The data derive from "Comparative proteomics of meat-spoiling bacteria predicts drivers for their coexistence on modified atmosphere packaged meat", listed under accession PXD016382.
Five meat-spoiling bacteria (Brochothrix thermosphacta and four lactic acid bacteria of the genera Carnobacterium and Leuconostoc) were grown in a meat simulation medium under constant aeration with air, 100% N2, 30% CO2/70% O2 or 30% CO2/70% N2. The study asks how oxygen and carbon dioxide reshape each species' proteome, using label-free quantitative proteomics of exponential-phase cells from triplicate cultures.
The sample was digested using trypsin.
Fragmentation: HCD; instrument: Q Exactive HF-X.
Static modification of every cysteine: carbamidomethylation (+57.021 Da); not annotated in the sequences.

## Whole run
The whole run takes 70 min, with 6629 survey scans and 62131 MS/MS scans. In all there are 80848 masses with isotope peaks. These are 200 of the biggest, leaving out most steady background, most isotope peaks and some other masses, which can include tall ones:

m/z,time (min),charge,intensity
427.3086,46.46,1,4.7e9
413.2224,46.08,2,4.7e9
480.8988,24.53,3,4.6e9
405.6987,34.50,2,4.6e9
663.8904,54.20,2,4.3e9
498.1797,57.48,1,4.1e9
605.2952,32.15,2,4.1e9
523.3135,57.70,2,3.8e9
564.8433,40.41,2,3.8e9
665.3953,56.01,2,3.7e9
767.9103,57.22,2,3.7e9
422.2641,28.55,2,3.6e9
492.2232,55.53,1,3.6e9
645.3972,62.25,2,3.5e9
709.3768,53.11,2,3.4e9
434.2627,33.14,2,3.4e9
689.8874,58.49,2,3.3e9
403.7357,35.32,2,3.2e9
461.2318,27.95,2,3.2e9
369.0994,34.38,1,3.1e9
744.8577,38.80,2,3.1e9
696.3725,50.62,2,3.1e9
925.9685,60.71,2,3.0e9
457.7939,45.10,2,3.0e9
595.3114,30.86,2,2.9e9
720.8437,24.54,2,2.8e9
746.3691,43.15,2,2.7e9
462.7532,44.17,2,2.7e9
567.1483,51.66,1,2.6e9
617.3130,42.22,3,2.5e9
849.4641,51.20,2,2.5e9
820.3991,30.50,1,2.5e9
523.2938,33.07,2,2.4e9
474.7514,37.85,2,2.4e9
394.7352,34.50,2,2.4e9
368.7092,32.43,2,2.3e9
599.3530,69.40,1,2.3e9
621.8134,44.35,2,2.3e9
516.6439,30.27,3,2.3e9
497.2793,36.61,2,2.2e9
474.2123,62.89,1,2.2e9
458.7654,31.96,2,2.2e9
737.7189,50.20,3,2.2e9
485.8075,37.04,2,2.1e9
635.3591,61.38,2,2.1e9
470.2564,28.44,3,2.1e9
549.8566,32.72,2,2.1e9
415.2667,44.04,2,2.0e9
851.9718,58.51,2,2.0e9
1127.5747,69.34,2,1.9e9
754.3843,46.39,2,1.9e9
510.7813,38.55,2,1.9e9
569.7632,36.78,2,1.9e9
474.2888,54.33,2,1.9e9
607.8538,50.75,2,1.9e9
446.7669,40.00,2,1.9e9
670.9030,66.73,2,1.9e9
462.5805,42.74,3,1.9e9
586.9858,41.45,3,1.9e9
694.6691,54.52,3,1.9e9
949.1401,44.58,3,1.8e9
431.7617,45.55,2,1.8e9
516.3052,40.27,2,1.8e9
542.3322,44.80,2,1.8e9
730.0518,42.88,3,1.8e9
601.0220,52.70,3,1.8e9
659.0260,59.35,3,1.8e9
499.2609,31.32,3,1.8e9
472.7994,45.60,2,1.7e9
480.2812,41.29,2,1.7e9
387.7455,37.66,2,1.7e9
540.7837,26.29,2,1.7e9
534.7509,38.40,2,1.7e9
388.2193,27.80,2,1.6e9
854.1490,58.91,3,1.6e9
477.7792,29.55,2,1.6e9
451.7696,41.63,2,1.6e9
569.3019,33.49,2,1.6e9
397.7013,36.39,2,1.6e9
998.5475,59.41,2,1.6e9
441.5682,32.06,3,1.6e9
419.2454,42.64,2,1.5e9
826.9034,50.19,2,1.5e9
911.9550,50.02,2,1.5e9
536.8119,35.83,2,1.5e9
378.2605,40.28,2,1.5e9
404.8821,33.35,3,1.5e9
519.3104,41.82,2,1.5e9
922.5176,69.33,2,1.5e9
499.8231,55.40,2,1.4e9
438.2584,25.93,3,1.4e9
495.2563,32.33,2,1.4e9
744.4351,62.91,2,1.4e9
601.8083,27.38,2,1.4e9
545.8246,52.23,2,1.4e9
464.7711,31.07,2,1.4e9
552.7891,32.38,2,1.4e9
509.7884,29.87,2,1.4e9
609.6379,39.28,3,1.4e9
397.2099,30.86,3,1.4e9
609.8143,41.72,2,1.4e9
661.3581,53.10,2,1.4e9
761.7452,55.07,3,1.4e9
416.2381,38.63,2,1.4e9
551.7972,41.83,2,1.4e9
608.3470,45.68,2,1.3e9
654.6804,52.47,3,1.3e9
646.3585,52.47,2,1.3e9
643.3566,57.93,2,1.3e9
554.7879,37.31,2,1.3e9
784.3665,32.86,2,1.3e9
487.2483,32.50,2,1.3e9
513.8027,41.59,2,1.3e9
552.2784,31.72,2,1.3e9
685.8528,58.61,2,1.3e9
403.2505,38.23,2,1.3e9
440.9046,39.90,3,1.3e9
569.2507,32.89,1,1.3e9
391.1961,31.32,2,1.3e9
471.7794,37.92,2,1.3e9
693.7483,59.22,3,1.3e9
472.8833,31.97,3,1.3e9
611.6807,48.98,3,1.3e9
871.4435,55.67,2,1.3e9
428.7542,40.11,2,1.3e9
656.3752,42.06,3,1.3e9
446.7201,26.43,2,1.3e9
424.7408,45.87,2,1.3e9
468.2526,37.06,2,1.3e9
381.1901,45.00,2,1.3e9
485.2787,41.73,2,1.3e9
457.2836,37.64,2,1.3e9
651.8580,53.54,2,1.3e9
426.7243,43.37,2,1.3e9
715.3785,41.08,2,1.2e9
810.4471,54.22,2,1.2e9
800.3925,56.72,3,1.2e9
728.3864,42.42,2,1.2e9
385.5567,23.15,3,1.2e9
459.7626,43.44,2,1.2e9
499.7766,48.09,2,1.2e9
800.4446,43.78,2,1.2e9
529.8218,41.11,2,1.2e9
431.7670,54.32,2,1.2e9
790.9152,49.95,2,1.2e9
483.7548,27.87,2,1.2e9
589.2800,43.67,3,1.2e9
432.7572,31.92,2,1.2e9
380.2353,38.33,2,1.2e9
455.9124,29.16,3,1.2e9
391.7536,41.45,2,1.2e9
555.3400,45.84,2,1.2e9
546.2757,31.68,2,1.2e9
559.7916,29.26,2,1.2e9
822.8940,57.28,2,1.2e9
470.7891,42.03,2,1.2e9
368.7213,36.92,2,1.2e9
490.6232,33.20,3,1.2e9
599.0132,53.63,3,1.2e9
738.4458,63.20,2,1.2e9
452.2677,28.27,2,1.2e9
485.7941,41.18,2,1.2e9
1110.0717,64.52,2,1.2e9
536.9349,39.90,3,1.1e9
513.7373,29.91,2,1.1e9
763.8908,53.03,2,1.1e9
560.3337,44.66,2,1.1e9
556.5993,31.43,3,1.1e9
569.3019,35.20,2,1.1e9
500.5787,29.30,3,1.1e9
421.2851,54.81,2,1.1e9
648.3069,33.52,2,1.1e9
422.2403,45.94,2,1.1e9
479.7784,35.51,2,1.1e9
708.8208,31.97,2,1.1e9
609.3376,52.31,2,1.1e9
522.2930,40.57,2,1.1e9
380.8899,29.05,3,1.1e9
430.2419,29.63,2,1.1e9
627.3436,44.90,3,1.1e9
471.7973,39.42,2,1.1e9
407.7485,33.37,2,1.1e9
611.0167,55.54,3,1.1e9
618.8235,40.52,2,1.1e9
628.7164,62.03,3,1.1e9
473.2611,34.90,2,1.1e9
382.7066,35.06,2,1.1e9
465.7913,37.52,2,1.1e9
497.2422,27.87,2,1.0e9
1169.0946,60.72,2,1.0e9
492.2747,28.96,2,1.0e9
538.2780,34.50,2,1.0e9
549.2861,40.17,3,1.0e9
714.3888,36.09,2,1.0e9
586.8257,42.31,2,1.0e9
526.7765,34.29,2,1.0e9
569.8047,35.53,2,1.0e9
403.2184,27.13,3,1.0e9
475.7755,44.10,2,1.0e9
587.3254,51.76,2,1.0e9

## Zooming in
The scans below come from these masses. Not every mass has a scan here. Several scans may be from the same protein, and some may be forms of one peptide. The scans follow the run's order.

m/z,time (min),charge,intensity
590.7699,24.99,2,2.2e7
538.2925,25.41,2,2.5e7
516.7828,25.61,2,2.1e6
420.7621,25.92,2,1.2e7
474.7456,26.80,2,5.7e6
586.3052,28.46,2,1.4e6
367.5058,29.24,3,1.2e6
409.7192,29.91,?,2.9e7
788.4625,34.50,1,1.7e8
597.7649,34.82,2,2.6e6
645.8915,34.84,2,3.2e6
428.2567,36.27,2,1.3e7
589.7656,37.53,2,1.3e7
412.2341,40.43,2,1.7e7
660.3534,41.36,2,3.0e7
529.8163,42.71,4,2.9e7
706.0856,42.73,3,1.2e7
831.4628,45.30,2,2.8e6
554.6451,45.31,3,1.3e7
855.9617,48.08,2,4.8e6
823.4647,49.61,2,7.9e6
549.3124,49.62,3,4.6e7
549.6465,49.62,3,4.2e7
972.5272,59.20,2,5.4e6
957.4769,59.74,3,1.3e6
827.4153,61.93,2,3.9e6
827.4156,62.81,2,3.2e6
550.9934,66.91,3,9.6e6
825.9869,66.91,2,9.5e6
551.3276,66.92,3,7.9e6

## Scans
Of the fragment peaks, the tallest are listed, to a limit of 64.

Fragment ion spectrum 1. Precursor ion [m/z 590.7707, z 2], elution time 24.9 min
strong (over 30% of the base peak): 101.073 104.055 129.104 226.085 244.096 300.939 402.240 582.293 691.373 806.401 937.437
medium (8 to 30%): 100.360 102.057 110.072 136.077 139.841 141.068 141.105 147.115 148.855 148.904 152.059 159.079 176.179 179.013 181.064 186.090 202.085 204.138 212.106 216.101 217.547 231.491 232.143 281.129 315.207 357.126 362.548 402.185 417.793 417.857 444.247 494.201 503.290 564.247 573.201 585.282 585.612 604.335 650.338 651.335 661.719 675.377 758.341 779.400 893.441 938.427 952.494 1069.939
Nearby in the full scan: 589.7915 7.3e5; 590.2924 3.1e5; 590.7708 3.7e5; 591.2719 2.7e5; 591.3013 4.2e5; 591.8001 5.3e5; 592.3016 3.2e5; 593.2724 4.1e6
Rank 1: ENMDTSTPTGK
Confidence in the match: 99%
Other contenders: none close
Fragment matches:
a1 102.057
M immonium 104.055
y1-H2O 129.104
internal TG-H2O 141.068
y1 147.115
internal TG 159.079
y2 204.138
a2 216.101
b2-H2O 226.085
b2 244.096
b3-H2O 357.126
y4 402.240
y5 503.290
b5-H2O 573.201
y7 691.373
y8 806.401
y9 937.437

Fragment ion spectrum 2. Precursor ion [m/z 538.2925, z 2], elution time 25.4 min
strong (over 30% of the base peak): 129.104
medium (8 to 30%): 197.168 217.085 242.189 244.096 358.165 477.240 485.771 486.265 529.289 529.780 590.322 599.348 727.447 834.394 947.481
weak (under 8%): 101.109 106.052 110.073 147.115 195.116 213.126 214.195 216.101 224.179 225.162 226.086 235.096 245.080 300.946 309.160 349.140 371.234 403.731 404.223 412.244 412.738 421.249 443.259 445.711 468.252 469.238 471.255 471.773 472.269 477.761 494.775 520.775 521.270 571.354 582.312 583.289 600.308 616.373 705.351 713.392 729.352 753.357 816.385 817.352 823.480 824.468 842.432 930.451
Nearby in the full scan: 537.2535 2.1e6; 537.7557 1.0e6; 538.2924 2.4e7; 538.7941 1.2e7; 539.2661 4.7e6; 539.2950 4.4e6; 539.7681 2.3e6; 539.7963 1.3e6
Rank 1: KIEDIKNES
Confidence in the match: 99%
Other contenders: none close
Fragment matches:
a1 101.109
y1 106.052
a2 214.195
internal NE-CO 216.101
y2-H2O 217.085
b2-H2O 224.179
b2-NH3 225.162
internal NE-H2O 226.086
y2 235.096
b2 242.189
internal NE 244.096
internal ED 245.080
y3 349.140
internal IED 358.165
b3 371.234
b7-H2O++ 412.244
b7-NH3++ 412.738
b7++ 421.249
b4-H2O 468.252
b4-NH3 469.238
internal IEDI 471.255
y4 477.240
b8++ 485.771
b4 486.265
parent-H2O++ 529.289
parent-NH3++ 529.780
a5 571.354
y5 590.322
b5 599.348
y6 705.351
b6 727.447
y7-H2O 816.385
b7-H2O 823.480
b7-NH3 824.468
y7 834.394
y8-NH3 930.451
y8 947.481

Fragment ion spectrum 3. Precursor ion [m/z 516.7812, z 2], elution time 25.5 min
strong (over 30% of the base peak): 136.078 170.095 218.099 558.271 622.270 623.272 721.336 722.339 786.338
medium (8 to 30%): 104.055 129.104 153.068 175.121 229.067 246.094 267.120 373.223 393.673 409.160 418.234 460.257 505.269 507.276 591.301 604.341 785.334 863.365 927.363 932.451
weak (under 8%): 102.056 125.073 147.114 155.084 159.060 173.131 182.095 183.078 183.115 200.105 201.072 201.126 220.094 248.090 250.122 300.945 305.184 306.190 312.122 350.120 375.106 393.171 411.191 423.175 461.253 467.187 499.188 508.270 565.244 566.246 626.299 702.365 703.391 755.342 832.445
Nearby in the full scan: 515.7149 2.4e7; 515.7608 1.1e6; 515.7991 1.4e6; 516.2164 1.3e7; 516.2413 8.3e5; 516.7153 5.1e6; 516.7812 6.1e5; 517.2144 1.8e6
Rank 1: QAEVVSPSSK via the M+1 peak
Confidence in the match: 85%
Other contenders: none close
Fragment matches:
E immonium 102.056
y1-H2O 129.104
y1 147.114
b2-H2O 182.095
b2-NH3 183.078
b2 200.105
b3-NH3 312.122
b4-NH3 411.191
y4 418.234
y5 505.269
parent-H2O++ 507.276
y6 604.341
y7 703.391
y8 832.445

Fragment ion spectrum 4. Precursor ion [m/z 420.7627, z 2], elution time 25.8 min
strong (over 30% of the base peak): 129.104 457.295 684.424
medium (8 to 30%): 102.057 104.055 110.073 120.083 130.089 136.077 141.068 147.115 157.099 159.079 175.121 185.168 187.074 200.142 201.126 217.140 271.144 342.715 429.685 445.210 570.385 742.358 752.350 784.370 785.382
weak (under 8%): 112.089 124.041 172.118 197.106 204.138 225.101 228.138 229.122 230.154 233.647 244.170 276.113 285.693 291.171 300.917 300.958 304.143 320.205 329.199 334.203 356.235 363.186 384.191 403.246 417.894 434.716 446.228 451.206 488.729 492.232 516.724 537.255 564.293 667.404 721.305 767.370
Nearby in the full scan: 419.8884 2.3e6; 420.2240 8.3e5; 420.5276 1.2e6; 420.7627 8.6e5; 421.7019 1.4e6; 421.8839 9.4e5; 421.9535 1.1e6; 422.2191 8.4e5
Rank 1: GVNIGRPK
Confidence in the match: 80%
Other contenders: none close
Fragment matches:
R-NH3 immonium 112.089
a2 129.104
y1-NH3 130.089
y1 147.115
b2 157.099
y2 244.170
b3 271.144
y5++ 285.693
y6-NH3++ 334.203
y6++ 342.715
y4 457.295
y5 570.385
y6-NH3 667.404
y6 684.424
Looks chimeric with: GEPSHGMICSGK/3 at m/z 420.53, with b2 187.074, y2 204.138, y3 291.171, y4 451.206, y5 564.293, y7 752.350

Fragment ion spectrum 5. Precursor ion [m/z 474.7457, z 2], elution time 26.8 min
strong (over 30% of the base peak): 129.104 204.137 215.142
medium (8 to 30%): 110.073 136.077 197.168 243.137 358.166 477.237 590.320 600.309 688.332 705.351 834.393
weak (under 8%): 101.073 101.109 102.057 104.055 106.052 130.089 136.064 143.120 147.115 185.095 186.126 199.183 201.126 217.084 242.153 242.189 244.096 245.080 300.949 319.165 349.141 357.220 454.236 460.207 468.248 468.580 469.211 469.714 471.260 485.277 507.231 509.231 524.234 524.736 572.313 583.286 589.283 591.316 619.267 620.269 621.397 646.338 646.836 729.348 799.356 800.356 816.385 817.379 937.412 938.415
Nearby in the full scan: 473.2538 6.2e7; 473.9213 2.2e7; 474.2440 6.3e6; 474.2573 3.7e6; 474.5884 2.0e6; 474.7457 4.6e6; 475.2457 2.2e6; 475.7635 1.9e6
Rank 1: IEDIKNES via the M+1 peak
Confidence in the match: 99%
Other contenders: none close
Fragment matches:
K immonium 101.109
E immonium 102.057
y1 106.052
a2 215.142
y2-H2O 217.084
b2 243.137
y3 349.141
internal DIK 357.220
b3 358.166
y4-NH3 460.207
b4 471.260
y4 477.237
internal IKNE 485.277
y5-H2O 572.313
y5 590.320
y6-NH3 688.332
y6 705.351
y7-H2O 816.385
y7-NH3 817.379
y7 834.393

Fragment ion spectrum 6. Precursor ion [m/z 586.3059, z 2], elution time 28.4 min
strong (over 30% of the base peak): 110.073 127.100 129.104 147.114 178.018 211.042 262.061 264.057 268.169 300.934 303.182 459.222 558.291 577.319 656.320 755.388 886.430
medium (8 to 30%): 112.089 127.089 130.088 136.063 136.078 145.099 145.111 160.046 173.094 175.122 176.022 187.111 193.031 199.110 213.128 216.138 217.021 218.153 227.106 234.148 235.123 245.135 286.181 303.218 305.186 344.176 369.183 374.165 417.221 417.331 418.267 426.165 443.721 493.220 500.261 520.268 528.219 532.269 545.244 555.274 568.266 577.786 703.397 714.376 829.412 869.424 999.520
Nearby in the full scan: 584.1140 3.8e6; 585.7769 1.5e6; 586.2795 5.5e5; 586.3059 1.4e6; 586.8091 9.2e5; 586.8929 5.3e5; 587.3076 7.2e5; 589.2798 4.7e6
Rank 1: ATIMVTHDQR
Confidence in the match: 99%
Other contenders: none close
Fragment matches:
H immonium 110.073
R-NH3 immonium 112.089
a2 145.099
b2 173.094
y1 175.122
b3-H2O 268.169
b3 286.181
y2 303.182
b4 417.221
y7++ 443.721
y8++ 500.261
y4 555.274
parent-NH3++ 577.786
y5 656.320
y6 755.388
b8 869.424
y7 886.430
y8 999.520

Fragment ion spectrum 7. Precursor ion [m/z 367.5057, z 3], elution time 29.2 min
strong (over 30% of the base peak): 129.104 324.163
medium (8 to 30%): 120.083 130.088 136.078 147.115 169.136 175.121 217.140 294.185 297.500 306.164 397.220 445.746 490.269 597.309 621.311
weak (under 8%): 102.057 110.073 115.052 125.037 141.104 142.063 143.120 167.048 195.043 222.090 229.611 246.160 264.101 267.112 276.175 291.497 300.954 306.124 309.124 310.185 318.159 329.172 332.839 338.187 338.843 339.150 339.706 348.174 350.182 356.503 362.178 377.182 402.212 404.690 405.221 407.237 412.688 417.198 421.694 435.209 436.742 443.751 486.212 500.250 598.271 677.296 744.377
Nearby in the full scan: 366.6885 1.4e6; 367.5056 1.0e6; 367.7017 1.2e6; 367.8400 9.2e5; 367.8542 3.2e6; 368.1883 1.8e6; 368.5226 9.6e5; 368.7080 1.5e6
Rank 1: CDKVYEMR
Confidence in the match: 90%
Other contenders: none close
Fragment matches:
Y immonium 136.078
y1 175.121
y2 306.164
y3-H2O 417.198
y3 435.209
y4 598.271

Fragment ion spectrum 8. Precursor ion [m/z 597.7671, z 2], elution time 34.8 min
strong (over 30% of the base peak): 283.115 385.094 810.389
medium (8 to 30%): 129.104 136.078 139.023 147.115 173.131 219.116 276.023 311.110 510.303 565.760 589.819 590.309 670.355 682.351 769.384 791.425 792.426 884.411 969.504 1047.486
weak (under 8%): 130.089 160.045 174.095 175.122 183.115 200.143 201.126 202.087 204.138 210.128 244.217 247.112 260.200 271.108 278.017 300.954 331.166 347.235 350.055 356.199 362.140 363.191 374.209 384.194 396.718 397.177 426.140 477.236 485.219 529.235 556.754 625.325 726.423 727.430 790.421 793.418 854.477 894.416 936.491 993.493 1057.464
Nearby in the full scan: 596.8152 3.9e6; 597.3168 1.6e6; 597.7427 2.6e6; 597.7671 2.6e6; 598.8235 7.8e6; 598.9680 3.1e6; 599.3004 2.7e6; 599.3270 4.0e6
Rank 1: M(ox)YDSGDYSIK
Confidence in the match: 90%
Other contenders: none close
Fragment matches:
y1-H2O 129.104
y1-NH3 130.089
Y immonium 136.078
y1 147.115
b2-CH4SO 247.112
y2 260.200
a2 283.115
b2 311.110
y3 347.235
b3-CH4SO 362.140
b3 426.140
y4 510.303
parent-CH4SO++ 565.760
y5 625.325
y6 682.351
y7 769.384
y8 884.411
y9 1047.486

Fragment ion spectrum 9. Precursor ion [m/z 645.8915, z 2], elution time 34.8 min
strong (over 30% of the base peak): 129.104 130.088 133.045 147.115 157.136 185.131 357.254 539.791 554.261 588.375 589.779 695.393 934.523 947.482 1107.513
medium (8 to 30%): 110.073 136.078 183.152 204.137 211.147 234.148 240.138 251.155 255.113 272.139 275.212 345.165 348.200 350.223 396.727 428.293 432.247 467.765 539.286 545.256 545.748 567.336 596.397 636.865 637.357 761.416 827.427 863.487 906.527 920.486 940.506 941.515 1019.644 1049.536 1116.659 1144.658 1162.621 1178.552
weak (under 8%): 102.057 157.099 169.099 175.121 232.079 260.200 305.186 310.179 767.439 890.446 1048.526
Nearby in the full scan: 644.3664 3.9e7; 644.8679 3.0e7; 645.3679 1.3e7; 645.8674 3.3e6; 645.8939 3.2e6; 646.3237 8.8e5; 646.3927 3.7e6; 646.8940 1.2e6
Rank 1: DRPVVQPAAPIK
Confidence in the match: 99%
Other contenders: none close
Fragment matches:
y1-H2O 129.104
y1-NH3 130.088
y1 147.115
internal PAA 240.138
b2-NH3 255.113
y2 260.200
b2 272.139
b6++ 348.200
y3 357.254
b7++ 396.727
y4 428.293
b8++ 432.247
b9++ 467.765
b5 567.336
y11++ 588.375
b6 695.393
b8 863.487
a9 906.527
b9 934.523
y10 1019.644
b11 1144.658

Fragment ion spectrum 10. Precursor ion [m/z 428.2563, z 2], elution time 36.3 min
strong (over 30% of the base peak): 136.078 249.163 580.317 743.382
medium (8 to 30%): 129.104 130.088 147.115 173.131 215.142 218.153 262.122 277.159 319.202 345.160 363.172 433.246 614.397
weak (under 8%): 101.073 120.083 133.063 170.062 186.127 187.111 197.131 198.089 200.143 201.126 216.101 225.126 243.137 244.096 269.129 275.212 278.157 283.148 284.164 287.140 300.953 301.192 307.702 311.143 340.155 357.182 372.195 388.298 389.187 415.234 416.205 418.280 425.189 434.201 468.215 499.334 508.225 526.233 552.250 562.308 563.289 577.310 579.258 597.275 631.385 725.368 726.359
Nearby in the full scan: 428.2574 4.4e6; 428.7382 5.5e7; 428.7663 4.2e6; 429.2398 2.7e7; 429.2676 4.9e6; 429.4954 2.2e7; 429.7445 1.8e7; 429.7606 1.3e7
Rank 1: (pyro)-QLDQLKK
Confidence in the match: 90%
Other contenders: none close
Fragment matches:
Q immonium 101.073
y1-H2O 129.104
y1-NH3 130.088
y1 147.115
a2 197.131
b2 225.126
y2 275.212
b3 340.155
y3 388.298
b4 468.215
y4-NH3 499.334
b5-H2O 563.289
y5 631.385

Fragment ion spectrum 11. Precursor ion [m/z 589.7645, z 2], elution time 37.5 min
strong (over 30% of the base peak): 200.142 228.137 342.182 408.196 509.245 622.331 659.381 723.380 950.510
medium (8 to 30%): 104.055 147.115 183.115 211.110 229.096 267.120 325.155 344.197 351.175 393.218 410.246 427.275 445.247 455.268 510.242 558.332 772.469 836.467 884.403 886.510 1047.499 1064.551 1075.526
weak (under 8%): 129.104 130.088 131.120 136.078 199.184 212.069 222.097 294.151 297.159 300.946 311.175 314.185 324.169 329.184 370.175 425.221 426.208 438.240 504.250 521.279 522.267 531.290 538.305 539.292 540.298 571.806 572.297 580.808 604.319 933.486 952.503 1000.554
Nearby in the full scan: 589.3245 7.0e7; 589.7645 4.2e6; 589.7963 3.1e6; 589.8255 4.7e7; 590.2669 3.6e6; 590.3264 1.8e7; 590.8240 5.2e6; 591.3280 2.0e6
Rank 1: MYDSGDYSIK
Confidence in the match: 60%
Other contenders: none close
Fragment matches:
M immonium 104.055
y1-NH3 130.088
Y immonium 136.078
y1 147.115
a2 267.120
y8 884.403

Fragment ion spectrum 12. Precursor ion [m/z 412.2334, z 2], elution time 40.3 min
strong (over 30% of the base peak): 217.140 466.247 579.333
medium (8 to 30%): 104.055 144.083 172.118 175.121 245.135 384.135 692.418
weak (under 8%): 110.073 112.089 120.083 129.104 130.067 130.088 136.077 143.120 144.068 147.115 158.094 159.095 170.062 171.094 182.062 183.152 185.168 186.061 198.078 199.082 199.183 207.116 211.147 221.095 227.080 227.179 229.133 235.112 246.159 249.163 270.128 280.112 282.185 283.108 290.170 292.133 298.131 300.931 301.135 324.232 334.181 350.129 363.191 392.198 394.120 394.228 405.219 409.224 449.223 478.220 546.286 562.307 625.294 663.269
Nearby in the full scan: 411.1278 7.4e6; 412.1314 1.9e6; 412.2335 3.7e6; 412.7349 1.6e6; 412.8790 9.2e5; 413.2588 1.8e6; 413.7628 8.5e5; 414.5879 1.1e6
Rank 1: MIIGYAR
Confidence in the match: 99%
Other contenders: none close
Fragment matches:
M immonium 104.055
R-NH3 immonium 112.089
Y immonium 136.077
y1-NH3 158.094
y1 175.121
internal II-CO 199.183
internal YA-CO 207.116
a2 217.140
internal GY 221.095
internal II 227.179
y2-NH3 229.133
internal YA 235.112
b2 245.135
y2 246.159
y5++ 290.170
internal GYA 292.133
internal IGY 334.181
y3-NH3 392.198
internal IGYA 405.219
y3 409.224
y4-NH3 449.223
y4 466.247
y5-NH3 562.307
y5 579.333
y6 692.418

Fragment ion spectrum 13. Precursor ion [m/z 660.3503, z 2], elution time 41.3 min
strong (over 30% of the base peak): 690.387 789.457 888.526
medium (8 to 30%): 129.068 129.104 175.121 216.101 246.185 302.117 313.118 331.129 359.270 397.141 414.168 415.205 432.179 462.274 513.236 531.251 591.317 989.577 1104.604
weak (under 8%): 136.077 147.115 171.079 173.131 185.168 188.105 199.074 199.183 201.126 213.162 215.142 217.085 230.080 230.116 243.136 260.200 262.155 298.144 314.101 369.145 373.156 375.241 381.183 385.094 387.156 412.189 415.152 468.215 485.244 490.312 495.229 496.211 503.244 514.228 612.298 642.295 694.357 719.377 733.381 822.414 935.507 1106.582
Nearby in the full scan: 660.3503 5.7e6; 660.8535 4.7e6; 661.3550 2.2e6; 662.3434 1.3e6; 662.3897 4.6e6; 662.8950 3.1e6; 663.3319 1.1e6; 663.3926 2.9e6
Rank 1: TNDTVVVESISR
Confidence in the match: 99%
Other contenders: none close
Fragment matches:
internal TV-CO 173.131
y1 175.121
a2 188.105
b2-NH3 199.074
internal TV 201.126
b2 216.101
internal DT 217.085
internal ND 230.080
y2 262.155
b3-H2O 313.118
b3-NH3 314.101
b3 331.129
y3 375.241
b4-H2O 414.168
b4-NH3 415.152
b4 432.179
y4 462.274
b5-H2O 513.236
b5 531.251
y5 591.317
y6 690.387
y7 789.457
y8 888.526
y9 989.577
y10 1104.604

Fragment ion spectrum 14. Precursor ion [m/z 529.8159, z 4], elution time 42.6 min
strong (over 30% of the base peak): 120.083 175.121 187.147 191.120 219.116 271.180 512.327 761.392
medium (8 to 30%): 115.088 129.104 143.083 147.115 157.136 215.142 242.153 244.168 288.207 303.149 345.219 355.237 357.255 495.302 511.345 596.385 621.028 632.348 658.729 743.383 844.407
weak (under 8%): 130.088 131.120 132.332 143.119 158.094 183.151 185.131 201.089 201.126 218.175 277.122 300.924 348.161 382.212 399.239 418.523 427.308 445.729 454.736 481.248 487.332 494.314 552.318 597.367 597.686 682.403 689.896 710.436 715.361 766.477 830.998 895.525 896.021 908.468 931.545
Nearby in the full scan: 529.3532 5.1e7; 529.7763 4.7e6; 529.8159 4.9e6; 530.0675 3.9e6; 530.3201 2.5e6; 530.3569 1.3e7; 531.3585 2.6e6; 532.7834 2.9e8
Rank 1: AAIAEELKDRPVVQPAAPIK
Confidence in the match: 90%
Other contenders: none close
Fragment matches:
a2 115.088
y1-H2O 129.104
y1-NH3 130.088
b2 143.083
y1 147.115
y3 357.255
y6 596.385
y17+++ 621.028
y18+++ 658.729
y19+++ 682.403
y14++ 766.477
y15++ 830.998
y16++ 895.525
y16++ isotope 896.021

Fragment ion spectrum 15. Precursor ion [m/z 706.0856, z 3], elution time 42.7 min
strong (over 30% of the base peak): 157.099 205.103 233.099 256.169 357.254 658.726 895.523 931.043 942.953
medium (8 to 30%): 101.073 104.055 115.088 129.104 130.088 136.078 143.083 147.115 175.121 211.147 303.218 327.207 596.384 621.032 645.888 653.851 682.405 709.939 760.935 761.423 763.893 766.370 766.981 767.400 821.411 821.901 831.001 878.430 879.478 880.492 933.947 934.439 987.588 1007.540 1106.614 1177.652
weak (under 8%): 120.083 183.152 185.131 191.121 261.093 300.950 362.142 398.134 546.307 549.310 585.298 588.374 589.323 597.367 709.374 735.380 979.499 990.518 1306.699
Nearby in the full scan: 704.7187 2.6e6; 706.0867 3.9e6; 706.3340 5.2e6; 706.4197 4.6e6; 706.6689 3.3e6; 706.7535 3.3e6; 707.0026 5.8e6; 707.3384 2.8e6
The same neutral mass as scan 14, in a different charge state and at about the same time. Shared peaks include that scan's y1, y3, y6, y15++, y16++, y17+++, y18+++ and y19+++.
Rank 1: AAIAEELKDRPVVQPAAPIK
Confidence in the match: 99%
Other contenders: none close
Fragment matches:
Q immonium 101.073
a2 115.088
y1-H2O 129.104
y1-NH3 130.088
b2 143.083
y1 147.115
b3 256.169
b4 327.207
y3 357.254
b10++ 549.310
b6 585.298
y11++ 588.374
b11-NH3++ 589.323
y6 596.384
y17+++ 621.032
y12++ 645.888
y18+++ 658.726
y19+++ 682.405
y13++ 709.939
b14++ 760.935
y15++ 831.001
b17++ 880.492
y16++ 895.523
y17++ 931.043
y18++ 987.588

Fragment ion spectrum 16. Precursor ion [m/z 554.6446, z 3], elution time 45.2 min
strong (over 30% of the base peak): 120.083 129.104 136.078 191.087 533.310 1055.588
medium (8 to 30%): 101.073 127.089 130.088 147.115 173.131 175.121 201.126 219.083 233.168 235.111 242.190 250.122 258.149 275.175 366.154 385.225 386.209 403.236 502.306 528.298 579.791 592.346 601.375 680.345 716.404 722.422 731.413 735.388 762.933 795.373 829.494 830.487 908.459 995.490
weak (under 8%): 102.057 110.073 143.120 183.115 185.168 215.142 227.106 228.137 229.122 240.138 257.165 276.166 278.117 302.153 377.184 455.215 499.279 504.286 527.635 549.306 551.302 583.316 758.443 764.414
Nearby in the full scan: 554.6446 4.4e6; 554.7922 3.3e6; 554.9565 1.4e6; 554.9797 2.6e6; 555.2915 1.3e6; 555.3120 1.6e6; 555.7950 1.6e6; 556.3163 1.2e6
Rank 1: M(ox)AFIKPELDVVQQK
Confidence in the match: 99%
Other contenders: none close
Fragment matches:
Q immonium 101.073
E immonium 102.057
F immonium 120.083
y1-H2O 129.104
y1-NH3 130.088
y1 147.115
a2 191.087
b2 219.083
y2-H2O 257.165
y2-NH3 258.149
y2 275.175
b3-CH4SO 302.153
b3 366.154
y3-H2O 385.225
y3-NH3 386.209
y3 403.236
y4 502.306
y9++ 528.298
parent-CH4SO+++ 533.310
y10++ 592.346
y5 601.375
y6 716.404
y12++ 722.422
y7 829.494
y9 1055.588

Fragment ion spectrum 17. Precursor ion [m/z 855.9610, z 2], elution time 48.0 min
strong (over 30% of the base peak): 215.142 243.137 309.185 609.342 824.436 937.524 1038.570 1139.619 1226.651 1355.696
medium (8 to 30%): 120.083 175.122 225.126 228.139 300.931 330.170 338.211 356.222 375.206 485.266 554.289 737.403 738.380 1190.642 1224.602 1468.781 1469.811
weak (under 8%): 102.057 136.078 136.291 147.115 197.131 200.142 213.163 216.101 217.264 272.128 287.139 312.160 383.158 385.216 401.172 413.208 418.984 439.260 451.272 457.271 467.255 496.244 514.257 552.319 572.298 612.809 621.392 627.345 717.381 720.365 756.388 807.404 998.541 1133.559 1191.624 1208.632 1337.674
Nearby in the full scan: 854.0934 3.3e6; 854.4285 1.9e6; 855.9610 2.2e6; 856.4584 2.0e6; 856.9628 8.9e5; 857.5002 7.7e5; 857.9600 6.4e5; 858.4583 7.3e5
Rank 1: EILESTTISQGTLYR
Confidence in the match: 99%
Other contenders: none close
Fragment matches:
a1 102.057
Y immonium 136.078
y1 175.122
a2 215.142
internal SQ 216.101
b2-H2O 225.126
b2 243.137
internal QGT 287.139
internal LES-H2O 312.160
internal LES 330.170
b3-H2O 338.211
b3 356.222
y3 451.272
a4 457.271
b4-H2O 467.255
b4 485.266
y4 552.319
b5-H2O 554.289
b5 572.298
y5 609.342
y6 737.403
b7-H2O 756.388
y7-NH3 807.404
y7 824.436
y8 937.524
y9 1038.570
y10 1139.619
y11-H2O 1208.632
y11 1226.651
y12-H2O 1337.674
y12 1355.696
y13 1468.781

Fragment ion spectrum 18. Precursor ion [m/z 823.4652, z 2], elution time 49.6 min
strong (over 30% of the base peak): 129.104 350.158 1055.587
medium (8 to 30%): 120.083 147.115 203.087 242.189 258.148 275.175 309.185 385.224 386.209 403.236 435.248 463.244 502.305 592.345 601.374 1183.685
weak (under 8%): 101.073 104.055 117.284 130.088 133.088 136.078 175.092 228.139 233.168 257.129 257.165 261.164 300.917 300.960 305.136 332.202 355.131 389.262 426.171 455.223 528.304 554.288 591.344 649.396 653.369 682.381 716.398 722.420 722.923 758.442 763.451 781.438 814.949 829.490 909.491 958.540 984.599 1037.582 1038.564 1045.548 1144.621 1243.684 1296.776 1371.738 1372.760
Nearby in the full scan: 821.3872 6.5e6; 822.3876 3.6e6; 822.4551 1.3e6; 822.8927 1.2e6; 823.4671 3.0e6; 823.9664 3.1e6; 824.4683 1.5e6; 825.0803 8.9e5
Compared with scan 16, this peptide measures about 16.00 Da lighter. Shared peaks include scan 16's y3, y4, y5, y6, y7, y9, y10++ and y12++. Shifted by that mass: scan 16's b2 to 203.087, b3 to 350.158.
Rank 1: MAFIKPELDVVQQK
Confidence in the match: 99%
Other contenders: none close
Fragment matches:
Q immonium 101.073
M immonium 104.055
F immonium 120.083
y1-H2O 129.104
y1-NH3 130.088
y1 147.115
a2 175.092
b2 203.087
internal VQ 228.139
internal FI-CO 233.168
internal IK 242.189
internal QQ 257.129
y2-H2O 257.165
y2-NH3 258.148
internal FI 261.164
y2 275.175
internal AFI 332.202
b3 350.158
y3-H2O 385.224
y3-NH3 386.209
internal FIK 389.262
y3 403.236
a4 435.248
b4 463.244
y4 502.305
internal PELDV 554.288
b5 591.344
y10++ 592.345
y5 601.374
y6 716.398
y12++ 722.420
y12++ isotope 722.923
parent-NH3++ 814.949
y7 829.490
y8 958.540
y9-H2O 1037.582
y9-NH3 1038.564
b9 1045.548
y9 1055.587
b10 1144.621
y10 1183.685
b11 1243.684
y11 1296.776

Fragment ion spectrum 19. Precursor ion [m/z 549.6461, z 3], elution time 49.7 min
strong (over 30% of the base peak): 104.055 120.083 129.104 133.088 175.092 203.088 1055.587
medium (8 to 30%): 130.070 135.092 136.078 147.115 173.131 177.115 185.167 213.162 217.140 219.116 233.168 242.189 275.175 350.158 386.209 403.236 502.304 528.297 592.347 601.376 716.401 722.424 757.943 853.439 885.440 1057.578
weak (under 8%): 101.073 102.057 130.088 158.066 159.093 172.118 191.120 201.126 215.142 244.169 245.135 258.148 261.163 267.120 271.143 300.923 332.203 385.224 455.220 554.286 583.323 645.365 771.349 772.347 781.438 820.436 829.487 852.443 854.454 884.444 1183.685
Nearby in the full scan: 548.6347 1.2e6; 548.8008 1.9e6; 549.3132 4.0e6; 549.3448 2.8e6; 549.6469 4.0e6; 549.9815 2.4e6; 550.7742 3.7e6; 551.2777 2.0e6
Rank 1: MAFIKPELDVVQQK via the M+1 peak
Confidence in the match: 99%
Other contenders: none close
Fragment matches:
Q immonium 101.073
E immonium 102.057
M immonium 104.055
F immonium 120.083
y1-H2O 129.104
y1-NH3 130.088
y1 147.115
a2 175.092
internal AF-CO 191.120
b2 203.088
internal AF 219.116
internal FI-CO 233.168
internal IK 242.189
y2-NH3 258.148
internal FI 261.163
y2 275.175
internal AFI 332.203
b3 350.158
y3-H2O 385.224
y3-NH3 386.209
y3 403.236
internal PELD 455.220
y4 502.304
y9++ 528.297
internal PELDV 554.286
y10++ 592.347
y5 601.376
y6 716.401
y12++ 722.424
y13++ 757.943
y7 829.487
y9 1055.587
y10 1183.685

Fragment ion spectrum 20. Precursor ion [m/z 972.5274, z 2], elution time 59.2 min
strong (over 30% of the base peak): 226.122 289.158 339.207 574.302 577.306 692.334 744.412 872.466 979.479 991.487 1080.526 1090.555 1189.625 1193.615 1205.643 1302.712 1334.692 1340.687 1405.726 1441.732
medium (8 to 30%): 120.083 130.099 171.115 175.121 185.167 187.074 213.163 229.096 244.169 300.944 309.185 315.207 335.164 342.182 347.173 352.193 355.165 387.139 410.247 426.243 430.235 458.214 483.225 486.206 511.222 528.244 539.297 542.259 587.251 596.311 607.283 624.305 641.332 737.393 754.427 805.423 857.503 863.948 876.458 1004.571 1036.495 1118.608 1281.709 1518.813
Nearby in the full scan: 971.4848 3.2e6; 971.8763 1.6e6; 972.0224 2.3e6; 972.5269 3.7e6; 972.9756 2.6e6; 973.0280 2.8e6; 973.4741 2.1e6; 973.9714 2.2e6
Rank 1: LSPQIAESNFLGINLGDR
Confidence in the match: 99%
Other contenders: none close
Fragment matches:
F immonium 120.083
y1 175.121
internal PQI 339.207
y3 347.173
internal PQIA 410.247
b4 426.243
y5 574.302
y7 744.412
y8 857.503
y16-NH3++ 863.948
y16++ 872.466
y9 1004.571
y10 1118.608
y11 1205.643
y12 1334.692
y13 1405.726
y14 1518.813

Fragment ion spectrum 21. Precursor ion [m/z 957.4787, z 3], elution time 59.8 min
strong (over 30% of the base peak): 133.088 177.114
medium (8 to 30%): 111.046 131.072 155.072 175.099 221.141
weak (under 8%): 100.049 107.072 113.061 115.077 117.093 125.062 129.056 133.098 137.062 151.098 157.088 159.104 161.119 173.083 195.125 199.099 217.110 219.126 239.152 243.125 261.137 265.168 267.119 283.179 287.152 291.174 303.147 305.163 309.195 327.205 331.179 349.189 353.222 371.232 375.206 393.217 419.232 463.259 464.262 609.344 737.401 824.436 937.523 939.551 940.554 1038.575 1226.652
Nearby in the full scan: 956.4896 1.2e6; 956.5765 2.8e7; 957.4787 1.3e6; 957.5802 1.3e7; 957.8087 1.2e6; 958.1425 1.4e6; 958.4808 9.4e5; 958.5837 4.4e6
Against scan 17, this peptide measures about 1159.51 Da heavier. The peaks in common include scan 17's y5, y6, y7, y8, y9 and y11.
Rank 1: MYDSGDYSIKEILESTTISQGTLYR
Confidence in the match: 90%
Other contenders: none close
Fragment matches:
a2 267.119
y5 609.344
y6 737.401
y7 824.436
y8 937.523
y9 1038.575
y11 1226.652

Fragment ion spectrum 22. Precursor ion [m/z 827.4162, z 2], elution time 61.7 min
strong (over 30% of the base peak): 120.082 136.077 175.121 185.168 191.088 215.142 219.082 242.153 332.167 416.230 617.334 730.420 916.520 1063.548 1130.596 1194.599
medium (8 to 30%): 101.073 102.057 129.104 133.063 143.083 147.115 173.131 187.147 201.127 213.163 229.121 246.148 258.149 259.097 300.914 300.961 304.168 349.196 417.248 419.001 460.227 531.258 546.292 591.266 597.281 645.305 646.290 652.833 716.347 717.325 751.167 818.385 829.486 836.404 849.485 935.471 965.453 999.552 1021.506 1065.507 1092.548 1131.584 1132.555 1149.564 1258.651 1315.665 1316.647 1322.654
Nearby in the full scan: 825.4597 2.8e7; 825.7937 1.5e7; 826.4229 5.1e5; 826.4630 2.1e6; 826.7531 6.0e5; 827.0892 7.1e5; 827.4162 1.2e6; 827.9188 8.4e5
Rank 1: AM(ox)LQMM(ox)SVIAELER
Confidence in the match: 99%
Other contenders: none close
Fragment matches:
Q immonium 101.073
E immonium 102.057
y1 175.121
internal VI-CO 185.168
a2 191.088
internal VI 213.163
b2 219.082
internal LQ 242.153
a3 304.168
b3 332.167
y3 417.248
b4 460.227
y4 546.292
b5 591.266
y5 617.334
y11-H2O++ 652.833
y6 730.420
y7 829.486
y8 916.520
y9-CH4SO 999.552
y9 1063.548
y10-CH4SO 1130.596
y10 1194.599
y11-CH4SO 1258.651
y11 1322.654

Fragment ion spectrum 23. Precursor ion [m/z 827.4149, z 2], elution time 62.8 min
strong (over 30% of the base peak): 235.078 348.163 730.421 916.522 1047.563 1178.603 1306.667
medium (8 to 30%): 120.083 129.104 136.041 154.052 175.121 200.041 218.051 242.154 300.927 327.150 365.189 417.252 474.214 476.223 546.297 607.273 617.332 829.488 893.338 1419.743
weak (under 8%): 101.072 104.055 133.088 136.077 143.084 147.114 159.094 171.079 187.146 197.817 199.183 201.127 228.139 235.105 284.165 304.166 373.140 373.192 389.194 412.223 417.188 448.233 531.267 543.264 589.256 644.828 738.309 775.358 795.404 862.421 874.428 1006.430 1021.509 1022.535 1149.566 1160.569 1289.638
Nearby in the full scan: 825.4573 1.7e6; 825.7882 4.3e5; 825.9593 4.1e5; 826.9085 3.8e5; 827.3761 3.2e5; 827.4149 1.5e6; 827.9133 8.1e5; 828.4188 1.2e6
The same precursor as scan 22. A modification may sit on another residue here, which would move the fragments between the two sites. The peaks in common include that scan's y1, y3, y4, y5, y6, y7 and y8.
Rank 1: AM(ox)LQM(ox)MSVIAELER
Confidence in the match: 99%
Other contenders: none close
Fragment matches:
Q immonium 101.072
M immonium 104.055
y1 175.121
y2 304.166
y3 417.252
b5-CH4SO 543.264
y4 546.297
b5-H2O 589.256
y5 617.332
y6 730.421
b6 738.309
y7 829.488
y8 916.522
y9 1047.563

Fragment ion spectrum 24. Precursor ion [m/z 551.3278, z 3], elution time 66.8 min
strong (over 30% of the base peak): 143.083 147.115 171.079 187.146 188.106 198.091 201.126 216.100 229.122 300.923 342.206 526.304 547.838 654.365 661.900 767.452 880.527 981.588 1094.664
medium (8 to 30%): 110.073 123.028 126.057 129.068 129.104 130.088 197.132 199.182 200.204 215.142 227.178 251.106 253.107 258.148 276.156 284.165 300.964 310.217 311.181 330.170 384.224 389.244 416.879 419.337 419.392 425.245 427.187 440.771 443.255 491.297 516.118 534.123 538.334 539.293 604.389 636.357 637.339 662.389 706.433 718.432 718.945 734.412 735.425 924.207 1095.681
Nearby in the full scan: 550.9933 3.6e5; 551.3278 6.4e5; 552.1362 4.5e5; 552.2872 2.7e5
Rank 1: NTLDILTLLQHLEK via the M+1 peak
Confidence in the match: 99%
Other contenders: none close
Fragment matches:
H immonium 110.073
y1-H2O 129.104
y1-NH3 130.088
y1 147.115
internal TL-CO 187.146
a2 188.106
internal TL-H2O 197.132
b2-H2O 198.091
internal IL-CO 199.182
internal LD-CO 201.126
internal TL 215.142
b2 216.100
internal IL 227.178
internal LD 229.122
y2-H2O 258.148
y2 276.156
b3-H2O 311.181
internal TLD 330.170
internal LDI 342.206
y6++ 384.224
y3 389.244
b4-NH3 427.187
y7++ 440.771
internal TLDI 443.255
y8++ 491.297
y4 526.304
b5-H2O 539.293
y9++ 547.838
y10++ 604.389
y5-H2O 636.357
y5-NH3 637.339
y5 654.365
y11++ 661.900
y12++ 718.432
y6 767.452
y7 880.527
y8 981.588
y9 1094.664

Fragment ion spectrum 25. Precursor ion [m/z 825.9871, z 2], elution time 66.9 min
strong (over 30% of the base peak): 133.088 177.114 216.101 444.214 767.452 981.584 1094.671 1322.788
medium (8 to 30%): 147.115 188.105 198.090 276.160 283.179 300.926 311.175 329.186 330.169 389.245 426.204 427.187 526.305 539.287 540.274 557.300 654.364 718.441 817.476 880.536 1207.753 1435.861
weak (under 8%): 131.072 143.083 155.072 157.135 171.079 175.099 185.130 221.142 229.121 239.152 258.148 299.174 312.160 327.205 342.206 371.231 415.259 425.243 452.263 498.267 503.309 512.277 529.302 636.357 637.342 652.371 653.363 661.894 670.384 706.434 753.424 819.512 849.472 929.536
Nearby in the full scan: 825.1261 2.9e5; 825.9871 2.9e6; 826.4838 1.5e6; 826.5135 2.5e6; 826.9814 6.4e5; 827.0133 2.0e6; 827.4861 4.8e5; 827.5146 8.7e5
Rank 1: NTLDILTLLQHLEK
Confidence in the match: 99%
Other contenders: none close
Fragment matches:
y1 147.115
a2 188.105
b2-H2O 198.090
b2 216.101
internal LD 229.121
y2-H2O 258.148
y2 276.160
b3-H2O 311.175
b3-NH3 312.160
b3 329.186
internal TLD 330.169
internal LDI 342.206
y3-H2O 371.231
y3 389.245
b4-H2O 426.204
b4-NH3 427.187
b4 444.214
y4 526.305
a5 529.302
b5-H2O 539.287
b5-NH3 540.274
b5 557.300
y5-H2O 636.357
y5-NH3 637.342
b6-H2O 652.371
b6-NH3 653.363
y5 654.364
y11++ 661.894
b6 670.384
y12++ 718.441
b7-H2O 753.424
y6 767.452
parent-NH3++ 817.476
y7 880.536
y8 981.584
y9 1094.671
y10 1207.753
y11 1322.788
y12 1435.861

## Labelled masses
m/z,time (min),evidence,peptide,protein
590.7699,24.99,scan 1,ENMDTSTPTGK,Uncharacterized protein (A0A1Z5AWZ3)
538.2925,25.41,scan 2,KIEDIKNES,Uncharacterized protein (A0A1Z5AWZ3)
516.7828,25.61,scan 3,QAEVVSPSSK via the M+1 peak,yidC
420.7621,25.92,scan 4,GVNIGRPK (uncertain),"Uncharacterized protein (A0A1Z5AWZ3), if the peptide is right"
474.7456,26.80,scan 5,IEDIKNES via the M+1 peak,Uncharacterized protein (A0A1Z5AWZ3)
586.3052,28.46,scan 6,ATIMVTHDQR,Putative hemin import ATP-binding protein HrtA (A0AAW9K4P1)
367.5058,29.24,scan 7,CDKVYEMR,Putative hemin import ATP-binding protein HrtA (A0AAW9K4P1)
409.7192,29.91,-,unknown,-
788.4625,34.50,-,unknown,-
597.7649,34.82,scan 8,M(ox)YDSGDYSIK,Uncharacterized protein (A0A1Z5AWZ3)
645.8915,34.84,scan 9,DRPVVQPAAPIK,yidC
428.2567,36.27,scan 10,(pyro)-QLDQLKK,Uncharacterized protein (A0A1Z5AWZ3)
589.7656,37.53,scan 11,MYDSGDYSIK (uncertain),"Uncharacterized protein (A0A1Z5AWZ3), if the peptide is right"
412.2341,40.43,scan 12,MIIGYAR,Uncharacterized protein (A0A1Z5AWZ3)
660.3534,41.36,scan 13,TNDTVVVESISR,Uncharacterized protein (A0A1Z5AWZ3)
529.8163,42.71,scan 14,AAIAEELKDRPVVQPAAPIK,yidC
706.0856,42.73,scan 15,AAIAEELKDRPVVQPAAPIK,yidC
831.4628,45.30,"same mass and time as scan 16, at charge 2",M(ox)AFIKPELDVVQQK,yidC
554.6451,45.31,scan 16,M(ox)AFIKPELDVVQQK,yidC
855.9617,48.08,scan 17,EILESTTISQGTLYR,Uncharacterized protein (A0A1Z5AWZ3)
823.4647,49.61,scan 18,MAFIKPELDVVQQK,yidC
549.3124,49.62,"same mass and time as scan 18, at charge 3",MAFIKPELDVVQQK,yidC
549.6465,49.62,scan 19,MAFIKPELDVVQQK via the M+1 peak,yidC
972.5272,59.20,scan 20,LSPQIAESNFLGINLGDR,yidC
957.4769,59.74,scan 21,MYDSGDYSIKEILESTTISQGTLYR,Uncharacterized protein (A0A1Z5AWZ3)
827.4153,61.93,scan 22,AM(ox)LQMM(ox)SVIAELER,Uncharacterized protein (A0A1Z5AWZ3)
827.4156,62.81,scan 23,AM(ox)LQM(ox)MSVIAELER,Uncharacterized protein (A0A1Z5AWZ3)
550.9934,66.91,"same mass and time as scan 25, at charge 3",NTLDILTLLQHLEK,Uncharacterized protein (A0A1Z5AWZ3)
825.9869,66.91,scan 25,NTLDILTLLQHLEK,Uncharacterized protein (A0A1Z5AWZ3)
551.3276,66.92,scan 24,NTLDILTLLQHLEK via the M+1 peak,Uncharacterized protein (A0A1Z5AWZ3)

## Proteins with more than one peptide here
- Scans 1, 2, 5, 8, 10, 12, 13, 17, 21, 22, 23, 24 and 25: 11 peptides of Uncharacterized protein (BN424_mp0050, A0A1Z5AWZ3). These scans cover residues 1-7, 18-24, 54-65, 69-82, 92-116, 153-177 and 186-194 of its 194 residues. Scans 4 and 11 may belong here too.
- Scans 3, 9, 14, 15, 16, 18, 19 and 20: 5 peptides of Membrane protein insertase YidC (yidC, A0AAW9K1B9). These scans cover residues 92-105, 158-175 and 256-285 of its 304 residues.
- Scans 6 and 7: 2 peptides of Putative hemin import ATP-binding protein HrtA (RAK27_12800, A0AAW9K4P1). These scans cover residues 194-203 and 208-215 of its 222 residues.